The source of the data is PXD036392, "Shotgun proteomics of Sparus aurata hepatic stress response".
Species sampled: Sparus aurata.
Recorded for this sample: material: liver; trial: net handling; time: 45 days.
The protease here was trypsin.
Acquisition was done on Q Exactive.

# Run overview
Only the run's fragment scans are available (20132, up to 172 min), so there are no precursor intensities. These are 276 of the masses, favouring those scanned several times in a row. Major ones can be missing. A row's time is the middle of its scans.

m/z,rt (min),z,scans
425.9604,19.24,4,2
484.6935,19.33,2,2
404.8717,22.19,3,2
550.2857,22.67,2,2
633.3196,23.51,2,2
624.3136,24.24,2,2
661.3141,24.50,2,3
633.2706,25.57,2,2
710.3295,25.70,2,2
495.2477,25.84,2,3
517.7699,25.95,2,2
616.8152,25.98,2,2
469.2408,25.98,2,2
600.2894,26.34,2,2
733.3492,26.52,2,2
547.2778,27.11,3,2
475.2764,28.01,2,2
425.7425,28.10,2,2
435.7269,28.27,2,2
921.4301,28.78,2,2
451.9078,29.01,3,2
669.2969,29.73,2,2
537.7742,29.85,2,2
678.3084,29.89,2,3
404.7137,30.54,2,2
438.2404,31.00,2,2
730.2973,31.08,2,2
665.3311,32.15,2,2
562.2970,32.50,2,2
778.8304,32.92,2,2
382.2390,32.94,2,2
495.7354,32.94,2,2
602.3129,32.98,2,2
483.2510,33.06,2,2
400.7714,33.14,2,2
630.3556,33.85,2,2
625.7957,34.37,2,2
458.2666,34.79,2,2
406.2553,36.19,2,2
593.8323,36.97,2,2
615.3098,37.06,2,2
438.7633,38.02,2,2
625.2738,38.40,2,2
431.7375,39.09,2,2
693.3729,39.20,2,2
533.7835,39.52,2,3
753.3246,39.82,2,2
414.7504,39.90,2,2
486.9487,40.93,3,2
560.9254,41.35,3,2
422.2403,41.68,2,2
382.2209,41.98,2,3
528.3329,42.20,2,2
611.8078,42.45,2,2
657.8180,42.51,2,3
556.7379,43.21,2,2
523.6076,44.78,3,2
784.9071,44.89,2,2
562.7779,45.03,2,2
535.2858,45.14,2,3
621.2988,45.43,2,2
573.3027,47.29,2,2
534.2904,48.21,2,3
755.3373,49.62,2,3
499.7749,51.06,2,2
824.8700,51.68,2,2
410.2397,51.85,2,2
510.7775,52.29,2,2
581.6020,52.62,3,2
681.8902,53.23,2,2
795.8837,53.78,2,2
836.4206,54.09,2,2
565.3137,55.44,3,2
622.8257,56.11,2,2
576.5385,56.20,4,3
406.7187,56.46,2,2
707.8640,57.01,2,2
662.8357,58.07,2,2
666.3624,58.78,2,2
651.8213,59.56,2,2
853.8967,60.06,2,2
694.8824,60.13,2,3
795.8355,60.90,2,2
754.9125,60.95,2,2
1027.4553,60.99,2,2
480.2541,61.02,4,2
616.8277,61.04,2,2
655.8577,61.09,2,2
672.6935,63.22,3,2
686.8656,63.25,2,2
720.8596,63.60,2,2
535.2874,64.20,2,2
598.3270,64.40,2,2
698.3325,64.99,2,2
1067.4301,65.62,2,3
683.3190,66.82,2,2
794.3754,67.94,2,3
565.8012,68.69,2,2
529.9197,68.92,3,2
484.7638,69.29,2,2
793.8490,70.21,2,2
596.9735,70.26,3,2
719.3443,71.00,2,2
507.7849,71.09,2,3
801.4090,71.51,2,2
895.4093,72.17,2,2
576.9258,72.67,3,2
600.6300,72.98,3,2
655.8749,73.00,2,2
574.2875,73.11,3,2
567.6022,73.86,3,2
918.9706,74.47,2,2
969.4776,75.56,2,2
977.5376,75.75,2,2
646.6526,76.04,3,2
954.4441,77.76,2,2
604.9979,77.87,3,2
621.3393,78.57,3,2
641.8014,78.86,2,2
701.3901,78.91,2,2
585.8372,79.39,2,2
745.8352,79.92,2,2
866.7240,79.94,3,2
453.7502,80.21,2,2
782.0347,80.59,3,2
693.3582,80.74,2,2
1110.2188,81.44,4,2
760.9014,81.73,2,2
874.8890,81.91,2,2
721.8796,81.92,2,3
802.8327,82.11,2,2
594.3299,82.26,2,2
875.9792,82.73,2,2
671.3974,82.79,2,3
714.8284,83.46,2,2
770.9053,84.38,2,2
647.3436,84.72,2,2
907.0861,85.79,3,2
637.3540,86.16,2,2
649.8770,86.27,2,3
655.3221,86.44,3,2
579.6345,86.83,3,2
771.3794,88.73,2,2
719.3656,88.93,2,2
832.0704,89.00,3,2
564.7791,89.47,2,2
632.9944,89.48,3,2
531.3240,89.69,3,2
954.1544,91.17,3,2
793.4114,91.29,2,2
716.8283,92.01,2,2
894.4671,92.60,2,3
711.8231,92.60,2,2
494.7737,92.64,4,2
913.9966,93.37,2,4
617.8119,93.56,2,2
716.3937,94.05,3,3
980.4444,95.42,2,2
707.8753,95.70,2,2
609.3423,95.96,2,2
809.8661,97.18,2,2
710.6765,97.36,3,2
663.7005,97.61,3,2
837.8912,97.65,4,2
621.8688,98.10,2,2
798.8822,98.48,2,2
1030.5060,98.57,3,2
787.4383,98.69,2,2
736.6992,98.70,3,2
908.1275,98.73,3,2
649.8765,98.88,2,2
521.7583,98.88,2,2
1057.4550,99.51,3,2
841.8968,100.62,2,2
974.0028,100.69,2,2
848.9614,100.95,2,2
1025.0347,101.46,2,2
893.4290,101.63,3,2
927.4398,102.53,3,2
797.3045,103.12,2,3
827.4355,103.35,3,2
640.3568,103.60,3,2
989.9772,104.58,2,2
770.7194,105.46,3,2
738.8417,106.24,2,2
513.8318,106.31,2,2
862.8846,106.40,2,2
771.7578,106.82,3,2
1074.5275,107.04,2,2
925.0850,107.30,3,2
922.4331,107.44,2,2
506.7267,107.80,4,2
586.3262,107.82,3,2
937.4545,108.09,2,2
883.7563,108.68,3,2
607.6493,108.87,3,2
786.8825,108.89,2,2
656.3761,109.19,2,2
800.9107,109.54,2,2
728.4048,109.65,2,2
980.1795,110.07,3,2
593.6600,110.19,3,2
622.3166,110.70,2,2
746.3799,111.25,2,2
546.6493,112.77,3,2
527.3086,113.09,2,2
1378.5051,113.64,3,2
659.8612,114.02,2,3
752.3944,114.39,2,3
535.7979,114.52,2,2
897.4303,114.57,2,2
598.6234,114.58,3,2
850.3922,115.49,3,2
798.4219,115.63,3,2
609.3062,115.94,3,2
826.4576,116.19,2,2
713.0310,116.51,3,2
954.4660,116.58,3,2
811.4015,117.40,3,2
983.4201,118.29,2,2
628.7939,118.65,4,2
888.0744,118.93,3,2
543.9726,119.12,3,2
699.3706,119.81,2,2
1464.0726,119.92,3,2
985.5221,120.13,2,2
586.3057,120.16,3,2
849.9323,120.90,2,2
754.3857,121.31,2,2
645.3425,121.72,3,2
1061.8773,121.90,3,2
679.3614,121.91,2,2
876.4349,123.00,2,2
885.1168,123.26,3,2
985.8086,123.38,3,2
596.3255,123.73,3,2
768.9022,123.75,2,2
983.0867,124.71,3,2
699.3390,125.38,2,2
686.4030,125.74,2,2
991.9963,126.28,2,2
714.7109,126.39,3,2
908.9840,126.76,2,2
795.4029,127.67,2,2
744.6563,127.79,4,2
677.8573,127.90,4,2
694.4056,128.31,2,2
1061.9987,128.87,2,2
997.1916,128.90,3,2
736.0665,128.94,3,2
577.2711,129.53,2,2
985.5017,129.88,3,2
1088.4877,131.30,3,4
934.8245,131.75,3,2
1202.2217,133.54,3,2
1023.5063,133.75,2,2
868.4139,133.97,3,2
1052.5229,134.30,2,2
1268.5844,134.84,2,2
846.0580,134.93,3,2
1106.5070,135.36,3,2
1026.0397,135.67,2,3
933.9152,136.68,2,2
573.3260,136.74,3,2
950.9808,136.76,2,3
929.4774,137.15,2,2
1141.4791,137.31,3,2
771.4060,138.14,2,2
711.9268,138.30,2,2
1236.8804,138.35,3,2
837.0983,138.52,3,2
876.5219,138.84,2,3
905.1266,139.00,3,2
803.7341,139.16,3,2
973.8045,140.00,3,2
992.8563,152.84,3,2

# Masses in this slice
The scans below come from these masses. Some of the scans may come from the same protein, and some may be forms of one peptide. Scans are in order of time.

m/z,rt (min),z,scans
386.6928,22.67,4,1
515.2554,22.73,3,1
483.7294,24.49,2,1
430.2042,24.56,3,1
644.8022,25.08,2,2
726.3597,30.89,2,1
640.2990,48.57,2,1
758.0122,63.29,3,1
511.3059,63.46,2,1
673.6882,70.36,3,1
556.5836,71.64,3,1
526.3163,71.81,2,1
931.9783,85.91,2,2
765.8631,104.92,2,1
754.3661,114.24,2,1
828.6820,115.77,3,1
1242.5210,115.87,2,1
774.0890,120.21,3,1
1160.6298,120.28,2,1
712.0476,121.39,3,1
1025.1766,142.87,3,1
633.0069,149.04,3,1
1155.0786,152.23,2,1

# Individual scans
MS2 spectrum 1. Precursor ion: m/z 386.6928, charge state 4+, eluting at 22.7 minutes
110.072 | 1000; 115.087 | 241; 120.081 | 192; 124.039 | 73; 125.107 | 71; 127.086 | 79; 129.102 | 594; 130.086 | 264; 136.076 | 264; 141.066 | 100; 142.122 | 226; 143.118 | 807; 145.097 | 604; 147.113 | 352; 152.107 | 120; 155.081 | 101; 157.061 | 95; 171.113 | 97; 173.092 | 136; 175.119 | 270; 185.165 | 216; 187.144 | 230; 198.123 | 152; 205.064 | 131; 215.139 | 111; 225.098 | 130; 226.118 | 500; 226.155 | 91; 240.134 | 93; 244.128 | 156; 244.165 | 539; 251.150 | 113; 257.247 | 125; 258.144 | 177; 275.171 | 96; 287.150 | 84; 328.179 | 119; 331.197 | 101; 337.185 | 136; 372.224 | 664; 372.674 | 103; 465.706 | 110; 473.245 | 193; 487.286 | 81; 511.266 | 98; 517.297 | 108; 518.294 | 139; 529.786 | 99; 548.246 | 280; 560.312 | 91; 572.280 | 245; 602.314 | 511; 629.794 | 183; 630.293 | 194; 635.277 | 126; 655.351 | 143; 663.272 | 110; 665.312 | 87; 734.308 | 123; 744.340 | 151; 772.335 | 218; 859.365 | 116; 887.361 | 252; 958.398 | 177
What each peak is:
Imm-H: 110.07
Imm-F: 120.08
y1-18: 129.10
y1-17: 130.09
y1: 147.11
a2: 187.14
b2: 215.14
y2-17: 258.14
y2: 275.17
y3: 372.22
int DFRE: 548.25
y9^2: 572.28
y10^2: 629.79
y10^2 M+1: 630.29
y11^2: 665.31
Best hit: LTADFREDSHPQK
How sure: 99%

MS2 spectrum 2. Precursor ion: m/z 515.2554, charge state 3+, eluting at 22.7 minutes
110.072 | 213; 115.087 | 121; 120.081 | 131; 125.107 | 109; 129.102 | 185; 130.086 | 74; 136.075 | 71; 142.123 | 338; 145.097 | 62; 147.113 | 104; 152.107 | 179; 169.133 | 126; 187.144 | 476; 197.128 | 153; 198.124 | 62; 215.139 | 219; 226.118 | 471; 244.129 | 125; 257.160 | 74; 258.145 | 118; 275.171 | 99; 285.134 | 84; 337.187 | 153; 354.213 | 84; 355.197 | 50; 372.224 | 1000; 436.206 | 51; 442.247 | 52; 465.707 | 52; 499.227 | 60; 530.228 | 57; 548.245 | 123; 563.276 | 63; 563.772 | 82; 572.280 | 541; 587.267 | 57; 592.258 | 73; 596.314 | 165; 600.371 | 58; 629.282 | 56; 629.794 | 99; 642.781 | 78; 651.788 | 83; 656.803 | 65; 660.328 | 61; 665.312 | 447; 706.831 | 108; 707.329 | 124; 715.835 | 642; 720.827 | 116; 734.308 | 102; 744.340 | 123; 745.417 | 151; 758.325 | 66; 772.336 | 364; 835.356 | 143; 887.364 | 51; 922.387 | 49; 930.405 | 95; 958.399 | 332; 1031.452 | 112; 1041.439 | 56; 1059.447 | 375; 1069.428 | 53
Same neutral mass as scan 1, in a different charge state and at about the same time. The peaks in common include scan 1's b2, y1, y2, y3, y9^2, y10^2 and y11^2.
What each peak is:
Imm-H: 110.07
Imm-F: 120.08
y1-18: 129.10
y1-17: 130.09
y1: 147.11
a2: 187.14
b2-18: 197.13
int PQ-28: 198.12
b2: 215.14
int PQ: 226.12
y2-18: 257.16
y2-17: 258.15
y2: 275.17
y3-18: 354.21
y3-17: 355.20
y3: 372.22
int DFRE: 548.25
y9-18^2: 563.28
y9-17^2: 563.77
y9^2: 572.28
y5: 596.31
y10^2: 629.79
y11-17^2: 656.80
y11^2: 665.31
y12-18^2: 706.83
y12-17^2: 707.33
y12^2: 715.84
Best hit: LTADFREDSHPQK
How sure: 99%

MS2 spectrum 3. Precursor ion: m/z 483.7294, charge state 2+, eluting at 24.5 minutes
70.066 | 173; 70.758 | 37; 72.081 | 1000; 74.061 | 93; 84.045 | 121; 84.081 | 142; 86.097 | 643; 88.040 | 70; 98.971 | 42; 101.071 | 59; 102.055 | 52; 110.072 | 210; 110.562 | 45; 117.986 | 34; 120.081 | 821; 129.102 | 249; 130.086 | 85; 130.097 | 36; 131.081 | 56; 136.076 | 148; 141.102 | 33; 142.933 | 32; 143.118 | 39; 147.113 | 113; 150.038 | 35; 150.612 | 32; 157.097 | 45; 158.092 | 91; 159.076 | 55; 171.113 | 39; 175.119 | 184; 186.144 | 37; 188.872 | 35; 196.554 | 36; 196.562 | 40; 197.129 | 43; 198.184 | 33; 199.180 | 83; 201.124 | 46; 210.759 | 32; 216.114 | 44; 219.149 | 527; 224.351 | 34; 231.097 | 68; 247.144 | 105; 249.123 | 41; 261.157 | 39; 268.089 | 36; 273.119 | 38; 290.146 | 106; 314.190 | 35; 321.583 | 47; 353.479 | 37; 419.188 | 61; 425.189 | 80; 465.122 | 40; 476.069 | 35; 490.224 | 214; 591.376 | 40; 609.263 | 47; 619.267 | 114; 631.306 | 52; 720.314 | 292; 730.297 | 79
What each peak is:
Imm-V: 72.08
Imm-T: 74.06
Imm-E-18: 84.05
Imm-D: 88.04
Imm-E: 102.06
Imm-F: 120.08
y1-17: 158.09
y1: 175.12
a2: 219.15
int TE: 231.10
b2: 247.14
int FT: 249.12
y2-17: 273.12
y2: 290.15
y3: 419.19
y7-18^2: 425.19
y4: 490.22
y5: 619.27
y6: 720.31
Best hit: VFTEAEDR
How sure: 99%

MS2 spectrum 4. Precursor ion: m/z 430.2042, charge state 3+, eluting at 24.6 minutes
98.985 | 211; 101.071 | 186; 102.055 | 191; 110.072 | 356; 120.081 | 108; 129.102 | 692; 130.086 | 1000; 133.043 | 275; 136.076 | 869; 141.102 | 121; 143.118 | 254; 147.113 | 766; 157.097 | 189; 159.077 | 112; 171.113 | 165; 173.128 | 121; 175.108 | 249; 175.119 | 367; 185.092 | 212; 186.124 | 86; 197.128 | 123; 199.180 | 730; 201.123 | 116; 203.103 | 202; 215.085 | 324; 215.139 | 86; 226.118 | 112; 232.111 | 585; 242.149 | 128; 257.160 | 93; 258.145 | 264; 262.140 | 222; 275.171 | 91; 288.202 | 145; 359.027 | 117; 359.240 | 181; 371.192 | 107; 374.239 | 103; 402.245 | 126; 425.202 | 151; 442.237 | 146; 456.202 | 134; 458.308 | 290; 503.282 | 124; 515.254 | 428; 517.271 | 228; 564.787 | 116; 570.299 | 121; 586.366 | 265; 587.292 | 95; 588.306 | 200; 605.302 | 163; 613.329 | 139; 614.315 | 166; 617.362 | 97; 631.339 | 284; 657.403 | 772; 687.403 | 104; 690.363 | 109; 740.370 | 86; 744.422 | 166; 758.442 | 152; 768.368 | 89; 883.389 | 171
What each peak is:
Imm-E: 102.06
y1-18: 129.10
y1-17: 130.09
a1: 133.04
Imm-Y: 136.08
y1: 147.11
a2: 232.11
y2: 262.14
y3: 425.20
int GRVE: 442.24
b4-17: 456.20
y8^2: 515.25
y9^2: 564.79
Best hit: C(+57.02)VGRVEYYDK
How sure: 99%

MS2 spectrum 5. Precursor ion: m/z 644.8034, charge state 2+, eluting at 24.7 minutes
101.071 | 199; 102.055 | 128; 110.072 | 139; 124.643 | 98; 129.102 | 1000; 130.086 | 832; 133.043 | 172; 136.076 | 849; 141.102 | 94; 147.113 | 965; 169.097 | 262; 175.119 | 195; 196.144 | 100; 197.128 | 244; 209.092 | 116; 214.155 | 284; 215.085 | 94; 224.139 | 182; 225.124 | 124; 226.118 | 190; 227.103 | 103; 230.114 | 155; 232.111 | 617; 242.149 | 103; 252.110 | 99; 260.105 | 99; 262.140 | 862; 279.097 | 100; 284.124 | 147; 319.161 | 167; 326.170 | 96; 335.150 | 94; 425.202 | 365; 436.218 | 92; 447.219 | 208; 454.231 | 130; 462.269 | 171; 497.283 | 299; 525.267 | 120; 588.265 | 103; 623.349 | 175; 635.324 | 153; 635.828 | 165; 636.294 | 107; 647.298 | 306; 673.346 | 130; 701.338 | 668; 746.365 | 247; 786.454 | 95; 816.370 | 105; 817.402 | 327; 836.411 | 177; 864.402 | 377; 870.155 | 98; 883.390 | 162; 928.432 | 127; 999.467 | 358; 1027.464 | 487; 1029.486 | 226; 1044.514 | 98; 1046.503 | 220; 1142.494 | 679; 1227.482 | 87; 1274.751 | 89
The same neutral mass as scan 4, at another charge and at about the same time. The peaks in common include scan 4's y1, y2 and y3.
What each peak is:
Imm-E: 102.06
y1-18: 129.10
y1-17: 130.09
a1: 133.04
Imm-Y: 136.08
y1: 147.11
a2: 232.11
b2: 260.11
y2: 262.14
int YD: 279.10
y3: 425.20
y4: 588.27
prec-17^2: 636.29
a6: 673.35
b6: 701.34
y6: 816.37
a7: 836.41
b7: 864.40
a8: 999.47
b8: 1027.46
y8: 1029.49
b9: 1142.49
Best hit: C(+57.02)VGRVEYYDK
How sure: 99%

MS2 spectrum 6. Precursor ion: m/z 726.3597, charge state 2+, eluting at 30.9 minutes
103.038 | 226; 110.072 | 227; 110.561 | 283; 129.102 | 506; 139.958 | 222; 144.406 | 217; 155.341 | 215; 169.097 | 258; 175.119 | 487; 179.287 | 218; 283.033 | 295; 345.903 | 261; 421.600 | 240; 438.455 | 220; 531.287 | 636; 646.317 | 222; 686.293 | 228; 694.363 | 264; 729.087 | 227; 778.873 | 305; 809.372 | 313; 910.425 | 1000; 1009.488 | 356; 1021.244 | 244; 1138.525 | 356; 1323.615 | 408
What each peak is:
b2-17: 169.10
y1: 175.12
y4: 531.29
y5: 646.32
y6: 809.37
y7: 910.43
y8: 1009.49
y9: 1138.53
y11: 1323.62
Best hit: KGQEVTYDLQDR
How sure: 99%

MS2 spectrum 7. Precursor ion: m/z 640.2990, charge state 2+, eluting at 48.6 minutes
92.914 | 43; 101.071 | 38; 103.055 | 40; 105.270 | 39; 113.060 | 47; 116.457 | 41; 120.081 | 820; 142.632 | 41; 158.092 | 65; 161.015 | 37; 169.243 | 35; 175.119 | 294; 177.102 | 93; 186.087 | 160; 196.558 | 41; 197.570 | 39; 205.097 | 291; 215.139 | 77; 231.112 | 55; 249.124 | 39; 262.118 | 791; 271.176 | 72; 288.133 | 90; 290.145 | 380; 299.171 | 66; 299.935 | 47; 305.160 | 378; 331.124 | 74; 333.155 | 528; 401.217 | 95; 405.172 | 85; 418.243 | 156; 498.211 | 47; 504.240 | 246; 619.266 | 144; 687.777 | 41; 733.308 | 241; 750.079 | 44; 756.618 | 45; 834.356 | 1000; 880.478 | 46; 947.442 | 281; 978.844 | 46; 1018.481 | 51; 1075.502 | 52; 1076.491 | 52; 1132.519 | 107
What each peak is:
Imm-F: 120.08
y1-17: 158.09
y1: 175.12
a2: 177.10
int GGA: 186.09
b2: 205.10
int IT: 215.14
b3: 262.12
y2: 290.15
int GGAI: 299.17
a4: 305.16
int TND: 331.12
b4: 333.16
y3: 405.17
y4: 504.24
y5: 619.27
y6: 733.31
y7: 834.36
y8: 947.44
y9: 1018.48
y10: 1075.50
y11: 1132.52
Best hit: FGGAITNDVDDR
How sure: 99%

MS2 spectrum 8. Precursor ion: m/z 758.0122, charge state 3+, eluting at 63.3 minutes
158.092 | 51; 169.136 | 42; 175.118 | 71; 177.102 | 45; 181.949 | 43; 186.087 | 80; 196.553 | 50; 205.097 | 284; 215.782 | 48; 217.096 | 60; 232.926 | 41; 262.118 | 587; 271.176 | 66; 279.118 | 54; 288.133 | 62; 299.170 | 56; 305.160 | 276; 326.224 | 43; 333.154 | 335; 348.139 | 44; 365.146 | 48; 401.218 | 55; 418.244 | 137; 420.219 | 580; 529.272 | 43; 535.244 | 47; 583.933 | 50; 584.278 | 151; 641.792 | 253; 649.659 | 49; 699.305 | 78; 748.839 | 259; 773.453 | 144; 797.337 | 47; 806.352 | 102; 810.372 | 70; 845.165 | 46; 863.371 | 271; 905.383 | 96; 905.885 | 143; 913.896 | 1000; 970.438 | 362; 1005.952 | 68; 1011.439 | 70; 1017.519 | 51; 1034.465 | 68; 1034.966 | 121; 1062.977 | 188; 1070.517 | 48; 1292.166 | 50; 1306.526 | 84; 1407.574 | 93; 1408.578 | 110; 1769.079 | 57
Relative to scan 7, this peptide measures about 992.43 Da heavier. The peaks in common include that scan's b2, b3, b4 and y1.
What each peak is:
y1-17: 158.09
y1: 175.12
a2: 177.10
int GGA: 186.09
b2: 205.10
b3: 262.12
int GGAI: 299.17
a4: 305.16
b4: 333.15
y4: 420.22
b6-18: 529.27
y5: 535.24
y11^2: 584.28
y12^2: 641.79
y13^2: 699.31
y14^2: 748.84
y15^2: 806.35
y8: 810.37
y16^2: 863.37
y17-17^2: 905.38
y17-17^2 M+1: 905.89
y17^2: 913.90
y18^2: 970.44
y19^2: 1005.95
y10: 1011.44
y20^2: 1034.47
y20^2 M+1: 1034.97
y21^2: 1062.98
Best hit: FGGAITNDVDDRSNGAFDGSTR
How sure: 99%

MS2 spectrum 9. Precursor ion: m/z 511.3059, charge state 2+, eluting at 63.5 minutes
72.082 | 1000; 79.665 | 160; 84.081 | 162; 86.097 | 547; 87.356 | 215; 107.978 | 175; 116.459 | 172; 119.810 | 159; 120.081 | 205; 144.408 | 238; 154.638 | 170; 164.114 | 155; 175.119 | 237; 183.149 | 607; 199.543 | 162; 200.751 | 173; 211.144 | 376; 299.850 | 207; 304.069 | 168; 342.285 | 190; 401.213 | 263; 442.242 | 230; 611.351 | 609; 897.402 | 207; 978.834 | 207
What each peak is:
Imm-V: 72.08
Imm-L/I: 86.10
y1: 175.12
y3: 401.21
y5: 611.35
Best hit: VTPIPLPER
How sure: 90%

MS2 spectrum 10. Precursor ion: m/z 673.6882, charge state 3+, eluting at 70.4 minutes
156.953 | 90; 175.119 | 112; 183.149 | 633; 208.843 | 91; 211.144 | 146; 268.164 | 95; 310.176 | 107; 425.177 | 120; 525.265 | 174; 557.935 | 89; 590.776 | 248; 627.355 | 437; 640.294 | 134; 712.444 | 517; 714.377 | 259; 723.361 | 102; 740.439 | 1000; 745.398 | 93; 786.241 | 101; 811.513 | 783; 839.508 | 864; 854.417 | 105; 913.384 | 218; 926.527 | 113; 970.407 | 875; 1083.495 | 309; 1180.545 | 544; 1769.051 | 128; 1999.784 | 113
What each peak is:
int PI-28: 183.15
int PI: 211.14
int PIG: 268.16
y2: 310.18
y5: 525.27
y12^2: 590.78
b7: 627.36
y6: 640.29
a8: 712.44
b8: 740.44
a9: 811.51
b9: 839.51
y9: 913.38
y10: 970.41
y11: 1083.50
y12: 1180.55
Best hit: RVLSGGGLVPIGGSEDTGGYK
How sure: 90%

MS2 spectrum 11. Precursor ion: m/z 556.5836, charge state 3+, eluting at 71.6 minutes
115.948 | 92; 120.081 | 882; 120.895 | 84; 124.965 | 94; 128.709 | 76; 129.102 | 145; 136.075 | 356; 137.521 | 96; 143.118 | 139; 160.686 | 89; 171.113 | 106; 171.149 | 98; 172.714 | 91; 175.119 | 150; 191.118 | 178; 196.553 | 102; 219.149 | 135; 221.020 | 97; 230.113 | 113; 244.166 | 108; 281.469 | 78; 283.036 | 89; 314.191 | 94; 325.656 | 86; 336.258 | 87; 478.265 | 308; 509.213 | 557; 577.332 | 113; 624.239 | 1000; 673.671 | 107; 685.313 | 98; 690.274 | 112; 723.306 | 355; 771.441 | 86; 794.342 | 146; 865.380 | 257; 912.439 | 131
What each peak is:
y1: 175.12
y4: 509.21
y5: 624.24
b6: 690.27
y6: 723.31
y7: 794.34
y8: 865.38
Best hit: ATQEEMLAAVDSC(+57.02)SR
How sure: 99%

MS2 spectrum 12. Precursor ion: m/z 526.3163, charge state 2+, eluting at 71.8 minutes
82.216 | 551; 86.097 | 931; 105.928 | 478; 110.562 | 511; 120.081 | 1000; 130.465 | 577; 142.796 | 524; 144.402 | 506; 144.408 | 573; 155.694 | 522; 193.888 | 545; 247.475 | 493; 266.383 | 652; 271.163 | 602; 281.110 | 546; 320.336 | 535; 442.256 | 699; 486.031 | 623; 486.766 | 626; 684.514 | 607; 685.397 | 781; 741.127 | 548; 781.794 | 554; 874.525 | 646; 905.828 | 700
What each peak is:
Imm-L/I: 86.10
y6: 685.40
Best hit: GVPIQGPQKK
How sure: 60%

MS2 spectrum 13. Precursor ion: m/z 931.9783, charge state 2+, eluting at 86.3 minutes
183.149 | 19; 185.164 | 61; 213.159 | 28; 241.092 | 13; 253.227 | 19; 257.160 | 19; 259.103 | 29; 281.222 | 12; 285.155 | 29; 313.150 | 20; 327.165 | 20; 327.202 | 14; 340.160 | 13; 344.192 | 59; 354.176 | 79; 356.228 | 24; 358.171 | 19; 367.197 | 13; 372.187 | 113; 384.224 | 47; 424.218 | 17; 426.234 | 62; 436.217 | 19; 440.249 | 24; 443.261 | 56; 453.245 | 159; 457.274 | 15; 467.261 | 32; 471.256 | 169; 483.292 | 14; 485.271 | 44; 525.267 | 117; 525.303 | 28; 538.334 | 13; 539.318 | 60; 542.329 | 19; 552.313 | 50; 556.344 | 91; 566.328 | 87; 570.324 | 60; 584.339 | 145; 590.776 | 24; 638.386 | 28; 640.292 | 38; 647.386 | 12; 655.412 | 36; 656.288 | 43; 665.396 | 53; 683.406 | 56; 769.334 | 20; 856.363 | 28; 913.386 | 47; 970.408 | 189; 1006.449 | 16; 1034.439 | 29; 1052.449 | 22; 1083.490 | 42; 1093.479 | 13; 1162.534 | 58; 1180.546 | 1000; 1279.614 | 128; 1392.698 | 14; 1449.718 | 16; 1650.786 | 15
Compared with scan 10, this peptide measures about 156.10 Da lighter. Recurring here: scan 10's y5, y6, y9, y10, y11, y12 and y12^2. Shifted by that mass: that scan's b7 to 471.26 (b6 here), b8 to 584.34 (b7 here), b9 to 683.41 (b8 here).
What each peak is:
a2: 185.16
b2: 213.16
int SGGG: 259.10
int GGGL: 285.16
int GGLV: 327.20
y3: 367.20
y4: 424.22
a6: 443.26
b6-18: 453.25
b6: 471.26
y5: 525.27
a7: 556.34
b7-18: 566.33
b7: 584.34
y12^2: 590.78
y6: 640.29
a8: 655.41
b8-18: 665.40
b8: 683.41
y7: 769.33
y8: 856.36
y9: 913.39
y10: 970.41
y11: 1083.49
y12-18: 1162.53
y12: 1180.55
y13: 1279.61
y14: 1392.70
y15: 1449.72
y18: 1650.79
Best hit: VLSGGGLVPIGGSEDTGGYK
How sure: 99%

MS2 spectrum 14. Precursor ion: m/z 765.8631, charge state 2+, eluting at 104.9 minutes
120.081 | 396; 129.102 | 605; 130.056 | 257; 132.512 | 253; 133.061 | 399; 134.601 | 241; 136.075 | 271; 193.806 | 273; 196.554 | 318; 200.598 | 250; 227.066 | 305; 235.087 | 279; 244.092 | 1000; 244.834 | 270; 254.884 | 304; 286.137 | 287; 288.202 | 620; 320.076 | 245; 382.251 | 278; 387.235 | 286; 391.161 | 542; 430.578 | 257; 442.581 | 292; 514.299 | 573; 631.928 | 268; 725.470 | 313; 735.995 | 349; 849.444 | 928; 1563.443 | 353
What each peak is:
Imm-F: 120.08
Imm-Y: 136.08
b2-17: 227.07
b2: 244.09
y2: 288.20
b3: 391.16
y4: 514.30
y7: 849.44
Best hit: DQFYQSFTPEIR
How sure: 90%

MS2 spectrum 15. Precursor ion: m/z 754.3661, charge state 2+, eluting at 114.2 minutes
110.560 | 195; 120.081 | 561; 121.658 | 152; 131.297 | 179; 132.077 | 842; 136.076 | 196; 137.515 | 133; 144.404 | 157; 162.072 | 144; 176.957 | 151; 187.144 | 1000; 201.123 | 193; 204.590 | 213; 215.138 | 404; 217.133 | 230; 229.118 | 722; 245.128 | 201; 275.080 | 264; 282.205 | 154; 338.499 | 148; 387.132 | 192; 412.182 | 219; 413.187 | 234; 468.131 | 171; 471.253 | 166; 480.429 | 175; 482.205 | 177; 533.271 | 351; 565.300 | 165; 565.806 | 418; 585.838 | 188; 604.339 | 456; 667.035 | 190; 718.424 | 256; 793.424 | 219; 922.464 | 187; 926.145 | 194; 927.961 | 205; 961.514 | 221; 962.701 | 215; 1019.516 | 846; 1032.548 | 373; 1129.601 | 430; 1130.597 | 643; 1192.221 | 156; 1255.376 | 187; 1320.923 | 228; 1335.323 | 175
What each peak is:
Imm-F: 120.08
a2: 187.14
b2: 215.14
int C(+57.02)PE: 387.13
y4: 533.27
y6: 793.42
y7: 922.46
y8: 1019.52
Best hit: TLNC(+57.02)PELFAEWK
How sure: 90%

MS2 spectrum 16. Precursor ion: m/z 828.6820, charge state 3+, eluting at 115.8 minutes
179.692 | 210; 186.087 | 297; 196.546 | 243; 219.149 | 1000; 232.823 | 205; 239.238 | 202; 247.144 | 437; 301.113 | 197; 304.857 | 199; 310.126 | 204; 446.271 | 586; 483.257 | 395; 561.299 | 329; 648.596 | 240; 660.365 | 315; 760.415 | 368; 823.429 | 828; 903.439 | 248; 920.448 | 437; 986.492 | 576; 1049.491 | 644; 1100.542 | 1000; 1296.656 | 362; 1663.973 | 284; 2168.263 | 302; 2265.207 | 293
What each peak is:
b2: 186.09
b3: 301.11
y7: 760.42
y8: 920.45
y9: 1049.49
Best hit: NADMSEDMQQDAVEC(+57.02)ATQALEK
How sure: 60%
Probable second peptide in the scan: FVDGLM(+15.99)IHSGDPVNYYVDTAVR (3+), giving b2 247.14, y4 446.27, y5 561.30, y6 660.37, y7 823.43, y8 986.49, y11 1296.66

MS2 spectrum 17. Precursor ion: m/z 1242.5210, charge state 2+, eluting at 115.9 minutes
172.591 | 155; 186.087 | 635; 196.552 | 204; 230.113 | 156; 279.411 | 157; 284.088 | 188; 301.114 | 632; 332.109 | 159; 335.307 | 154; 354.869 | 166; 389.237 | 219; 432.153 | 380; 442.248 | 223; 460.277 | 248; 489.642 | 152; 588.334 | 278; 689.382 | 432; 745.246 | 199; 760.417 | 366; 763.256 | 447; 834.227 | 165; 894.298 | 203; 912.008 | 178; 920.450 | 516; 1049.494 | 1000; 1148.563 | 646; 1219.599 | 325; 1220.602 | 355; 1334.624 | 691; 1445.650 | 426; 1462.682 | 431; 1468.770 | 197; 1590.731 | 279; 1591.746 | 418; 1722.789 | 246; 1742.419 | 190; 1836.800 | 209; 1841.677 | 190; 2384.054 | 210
What each peak is:
b2: 186.09
int TQ: 230.11
b3-17: 284.09
b3: 301.11
int SED: 332.11
y3: 389.24
b4: 432.15
y4: 460.28
y5: 588.33
y6: 689.38
b7-18: 745.25
y7: 760.42
b7: 763.26
b8: 894.30
y8: 920.45
y9: 1049.49
y10: 1148.56
y11: 1219.60
y11 M+1: 1220.60
y12: 1334.62
y13-17: 1445.65
y13: 1462.68
y14: 1590.73
y14 M+1: 1591.75
y16: 1836.80
Best hit: NADMSEDMQQDAVEC(+57.02)ATQALEK
How sure: 99%

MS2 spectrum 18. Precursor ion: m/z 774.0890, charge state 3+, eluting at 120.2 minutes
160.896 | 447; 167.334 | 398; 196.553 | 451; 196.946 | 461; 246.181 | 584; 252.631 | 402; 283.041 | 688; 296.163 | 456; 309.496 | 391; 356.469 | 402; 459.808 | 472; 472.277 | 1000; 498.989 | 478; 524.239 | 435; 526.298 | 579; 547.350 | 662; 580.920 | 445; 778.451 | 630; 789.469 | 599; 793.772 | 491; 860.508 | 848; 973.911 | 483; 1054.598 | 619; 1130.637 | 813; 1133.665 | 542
What each peak is:
y2: 246.18
b5: 526.30
y5: 547.35
y7: 789.47
y8: 860.51
y11: 1130.64
Best hit: LANQVIYYPQGNVAELSITVK
How sure: 90%

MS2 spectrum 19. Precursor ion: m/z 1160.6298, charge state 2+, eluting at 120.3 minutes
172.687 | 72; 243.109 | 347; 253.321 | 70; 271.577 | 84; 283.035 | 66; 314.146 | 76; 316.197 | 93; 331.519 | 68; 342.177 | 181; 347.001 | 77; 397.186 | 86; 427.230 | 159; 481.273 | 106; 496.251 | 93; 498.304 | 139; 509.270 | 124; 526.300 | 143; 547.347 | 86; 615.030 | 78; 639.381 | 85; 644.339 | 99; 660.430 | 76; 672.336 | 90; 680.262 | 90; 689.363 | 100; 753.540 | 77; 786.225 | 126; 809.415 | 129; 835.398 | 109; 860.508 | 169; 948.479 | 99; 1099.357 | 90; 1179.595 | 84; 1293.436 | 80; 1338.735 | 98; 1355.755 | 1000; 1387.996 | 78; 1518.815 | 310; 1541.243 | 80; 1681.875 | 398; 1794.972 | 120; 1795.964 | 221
Same neutral mass as scan 18, in a different charge state and at about the same time. The peaks in common include scan 18's b5, y5 and y8.
What each peak is:
int NQ: 243.11
int ANQ: 314.15
int NQV: 342.18
int PQGN: 397.19
b4: 427.23
int PQGNV: 496.25
a5: 498.30
b5-17: 509.27
b5: 526.30
y5: 547.35
b6: 639.38
y6: 660.43
y8: 860.51
b8-17: 948.48
y13-17: 1338.74
y13: 1355.76
y14: 1518.82
y15: 1681.88
y16: 1794.97
y16 M+1: 1795.96
Best hit: LANQVIYYPQGNVAELSITVK
How sure: 90%

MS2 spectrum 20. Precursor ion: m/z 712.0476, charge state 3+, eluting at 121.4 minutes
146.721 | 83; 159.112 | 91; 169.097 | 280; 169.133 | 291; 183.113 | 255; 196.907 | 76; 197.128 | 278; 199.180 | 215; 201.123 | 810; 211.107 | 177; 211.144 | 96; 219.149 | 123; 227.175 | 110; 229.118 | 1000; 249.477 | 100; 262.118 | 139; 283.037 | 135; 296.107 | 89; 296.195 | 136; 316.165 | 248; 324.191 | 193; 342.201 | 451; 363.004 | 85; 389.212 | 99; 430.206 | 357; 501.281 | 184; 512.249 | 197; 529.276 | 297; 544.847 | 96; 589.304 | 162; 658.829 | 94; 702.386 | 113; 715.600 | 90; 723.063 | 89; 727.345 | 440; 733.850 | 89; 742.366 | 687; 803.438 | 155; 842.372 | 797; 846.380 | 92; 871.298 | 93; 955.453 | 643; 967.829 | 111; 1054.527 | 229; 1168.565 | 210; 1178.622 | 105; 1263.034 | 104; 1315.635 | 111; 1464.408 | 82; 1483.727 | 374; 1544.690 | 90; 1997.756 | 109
What each peak is:
int PA: 169.10
int PV-28: 169.13
int PV: 197.13
int IL-28: 199.18
a2: 201.12
b2-18: 211.11
int LP: 211.14
int IL: 227.18
b2: 229.12
int FN: 262.12
int PAF: 316.17
b3-18: 324.19
b3: 342.20
y4: 389.21
int PAFN: 430.21
int PAFNV: 529.28
y8: 727.35
y15-17^2: 733.85
y15^2: 742.37
y9: 842.37
y10: 955.45
y11: 1054.53
y12: 1168.57
y13: 1315.64
y15: 1483.73
Best hit: EVILPVPAFNVIN(+0.98)GGSHAGNK
How sure: 99%

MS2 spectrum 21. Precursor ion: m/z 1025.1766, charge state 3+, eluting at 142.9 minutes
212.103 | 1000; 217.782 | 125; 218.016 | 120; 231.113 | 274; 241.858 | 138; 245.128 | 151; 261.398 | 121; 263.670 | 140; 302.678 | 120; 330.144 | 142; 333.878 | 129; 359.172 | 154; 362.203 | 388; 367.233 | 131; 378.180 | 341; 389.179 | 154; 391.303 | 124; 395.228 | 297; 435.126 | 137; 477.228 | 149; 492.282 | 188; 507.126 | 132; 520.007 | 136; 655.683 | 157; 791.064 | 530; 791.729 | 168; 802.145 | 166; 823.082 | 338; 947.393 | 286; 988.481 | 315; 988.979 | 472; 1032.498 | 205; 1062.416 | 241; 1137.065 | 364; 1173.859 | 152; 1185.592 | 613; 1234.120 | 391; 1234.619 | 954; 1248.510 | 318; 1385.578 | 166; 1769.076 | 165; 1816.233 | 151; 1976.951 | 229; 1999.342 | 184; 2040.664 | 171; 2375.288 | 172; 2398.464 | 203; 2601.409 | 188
What each peak is:
b2-18: 231.11
int FPN: 359.17
y3: 362.20
b3-18: 378.18
int PPLS: 395.23
y4: 477.23
int PPPLS: 492.28
y7: 947.39
y17^2: 988.48
y17^2 M+1: 988.98
y8: 1062.42
y20^2: 1137.07
y21^2: 1185.59
y22^2: 1234.12
y22^2 M+1: 1234.62
y10: 1248.51
y11: 1385.58
Best hit: FTFPNPPPLSPPILGLHSVDFC(+57.02)YDSQK
How sure: 90%

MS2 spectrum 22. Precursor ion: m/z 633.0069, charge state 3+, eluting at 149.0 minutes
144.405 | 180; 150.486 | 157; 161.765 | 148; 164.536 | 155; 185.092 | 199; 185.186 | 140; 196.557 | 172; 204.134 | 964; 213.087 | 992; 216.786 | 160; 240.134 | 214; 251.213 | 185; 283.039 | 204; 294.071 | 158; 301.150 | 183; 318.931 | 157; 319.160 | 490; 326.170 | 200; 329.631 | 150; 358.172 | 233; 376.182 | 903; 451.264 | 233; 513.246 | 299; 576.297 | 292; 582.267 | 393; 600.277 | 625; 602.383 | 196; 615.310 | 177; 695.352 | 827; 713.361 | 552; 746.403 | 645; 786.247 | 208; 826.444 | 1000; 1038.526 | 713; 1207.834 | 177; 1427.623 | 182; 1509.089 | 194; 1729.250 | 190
What each peak is:
int PD-28: 185.09
y2: 204.13
int PD: 213.09
y3-18: 301.15
y3: 319.16
int LPD: 326.17
b3-18: 358.17
b3: 376.18
int IHSL: 451.26
b4: 513.25
y6: 576.30
b5-18: 582.27
b5: 600.28
y7-18: 615.31
b6-18: 695.35
b6: 713.36
y8: 746.40
b7: 826.44
b9: 1038.53
Best hit: DFIHSLLPDILGSIGN(+0.98)GK
How sure: 98%

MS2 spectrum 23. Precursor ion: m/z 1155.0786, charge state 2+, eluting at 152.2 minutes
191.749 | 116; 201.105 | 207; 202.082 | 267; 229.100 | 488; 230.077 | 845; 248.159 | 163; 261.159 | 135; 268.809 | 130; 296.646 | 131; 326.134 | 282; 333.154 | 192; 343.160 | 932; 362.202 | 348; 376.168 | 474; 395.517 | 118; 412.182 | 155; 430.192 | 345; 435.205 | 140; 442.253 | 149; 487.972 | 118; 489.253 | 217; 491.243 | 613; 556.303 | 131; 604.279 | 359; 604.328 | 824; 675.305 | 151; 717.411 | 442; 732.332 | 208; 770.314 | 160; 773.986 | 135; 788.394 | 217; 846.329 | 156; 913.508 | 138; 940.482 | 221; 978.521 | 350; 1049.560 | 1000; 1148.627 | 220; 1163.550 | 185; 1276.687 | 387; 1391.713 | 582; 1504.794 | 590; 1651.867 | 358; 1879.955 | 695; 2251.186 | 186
What each peak is:
int PM-28: 201.11
a2: 202.08
int PM: 229.10
b2: 230.08
y2: 248.16
int FL: 261.16
b3-17: 326.13
int ANF: 333.15
b3: 343.16
y3: 362.20
int PMF: 376.17
b4-18: 412.18
b4: 430.19
int PMFL: 489.25
y4: 491.24
int PMFLD: 604.28
y5: 604.33
y6: 717.41
int PMFLDQ: 732.33
y16^2: 940.48
y8: 978.52
y9: 1049.56
y10: 1148.63
y11: 1276.69
y12: 1391.71
y13: 1504.79
y14: 1651.87
y16: 1879.96
Best hit: NDLSPMFLDQVANFIIENTK
How sure: 99%

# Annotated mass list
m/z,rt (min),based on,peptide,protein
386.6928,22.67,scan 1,LTADFREDSHPQK,GOT1
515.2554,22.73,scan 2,LTADFREDSHPQK,GOT1
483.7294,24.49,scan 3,VFTEAEDR,PLAA
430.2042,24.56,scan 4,C(+57.02)VGRVEYYDK,Soluble scavenger receptor cysteine-rich domain-containing protein SSC5D (A0A671VY82)
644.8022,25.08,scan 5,C(+57.02)VGRVEYYDK,Soluble scavenger receptor cysteine-rich domain-containing protein SSC5D (A0A671VY82)
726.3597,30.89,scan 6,KGQEVTYDLQDR,SHMT2
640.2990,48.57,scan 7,FGGAITNDVDDR,Soluble scavenger receptor cysteine-rich domain-containing protein SSC5D (A0A671VY82)
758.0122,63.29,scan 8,FGGAITNDVDDRSNGAFDGSTR,Soluble scavenger receptor cysteine-rich domain-containing protein SSC5D (A0A671VY82)
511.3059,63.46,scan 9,VTPIPLPER,Haptoglobin (A0A1Z1ED51)
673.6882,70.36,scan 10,RVLSGGGLVPIGGSEDTGGYK,Uncharacterized oxidoreductase YjmC-like (A0A671UD72)
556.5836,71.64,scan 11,ATQEEMLAAVDSC(+57.02)SR,ALDH6A1
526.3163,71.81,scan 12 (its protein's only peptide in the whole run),GVPIQGPQKK (uncertain),"KIAA0232 (A0A671XP69), if the peptide is right (rests on one peptide)"
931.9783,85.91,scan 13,VLSGGGLVPIGGSEDTGGYK,Uncharacterized oxidoreductase YjmC-like (A0A671UD72)
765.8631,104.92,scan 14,DQFYQSFTPEIR,hnmt
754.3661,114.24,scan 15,TLNC(+57.02)PELFAEWK,GOT1
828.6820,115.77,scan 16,NADMSEDMQQDAVEC(+57.02)ATQALEK (uncertain),"a variant or close relative of DYNLL2, if the peptide is right"
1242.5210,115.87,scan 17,NADMSEDMQQDAVEC(+57.02)ATQALEK,a variant or close relative of DYNLL2
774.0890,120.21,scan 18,LANQVIYYPQGNVAELSITVK,Soluble scavenger receptor cysteine-rich domain-containing protein SSC5D (A0A671VY82)
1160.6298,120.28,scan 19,LANQVIYYPQGNVAELSITVK,Soluble scavenger receptor cysteine-rich domain-containing protein SSC5D (A0A671VY82)
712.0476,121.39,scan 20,EVILPVPAFNVIN(+0.98)GGSHAGNK,ENO3
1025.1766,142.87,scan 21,FTFPNPPPLSPPILGLHSVDFC(+57.02)YDSQK,ABCF1
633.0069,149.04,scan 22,DFIHSLLPDILGSIGN(+0.98)GK,hnmt
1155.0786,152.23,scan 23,NDLSPMFLDQVANFIIENTK,PLAA

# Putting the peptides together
- Scans 1, 2 and 15: 2 peptides of Aspartate aminotransferase (GOT1, A0A671WT87). These scans cover residues 22-34 and 311-322 of its 414 residues.
- Scans 3 and 23: 2 peptides of Phospholipase A2-activating protein (PLAA, A0A671YXC1). These scans cover residues 297-304 and 436-455 of its 799 residues.
- Scans 4, 5, 7, 8, 18 and 19: 4 peptides of Soluble scavenger receptor cysteine-rich domain-containing protein SSC5D (LOC115573554, A0A671VY82). These scans cover residues 647-656, 1026-1046 and 1202-1223 of its 1270 residues.
- Scans 10 and 13: 2 peptides of Uncharacterized oxidoreductase YjmC-like (LOC115587339, A0A671UD72). These scans cover residues 216-236 of its 362 residues.
- Scans 14 and 22: 2 peptides of Histamine N-methyltransferase (hnmt, A0A671XNE4). These scans cover residues 34-51 and 496-507 of its 539 residues.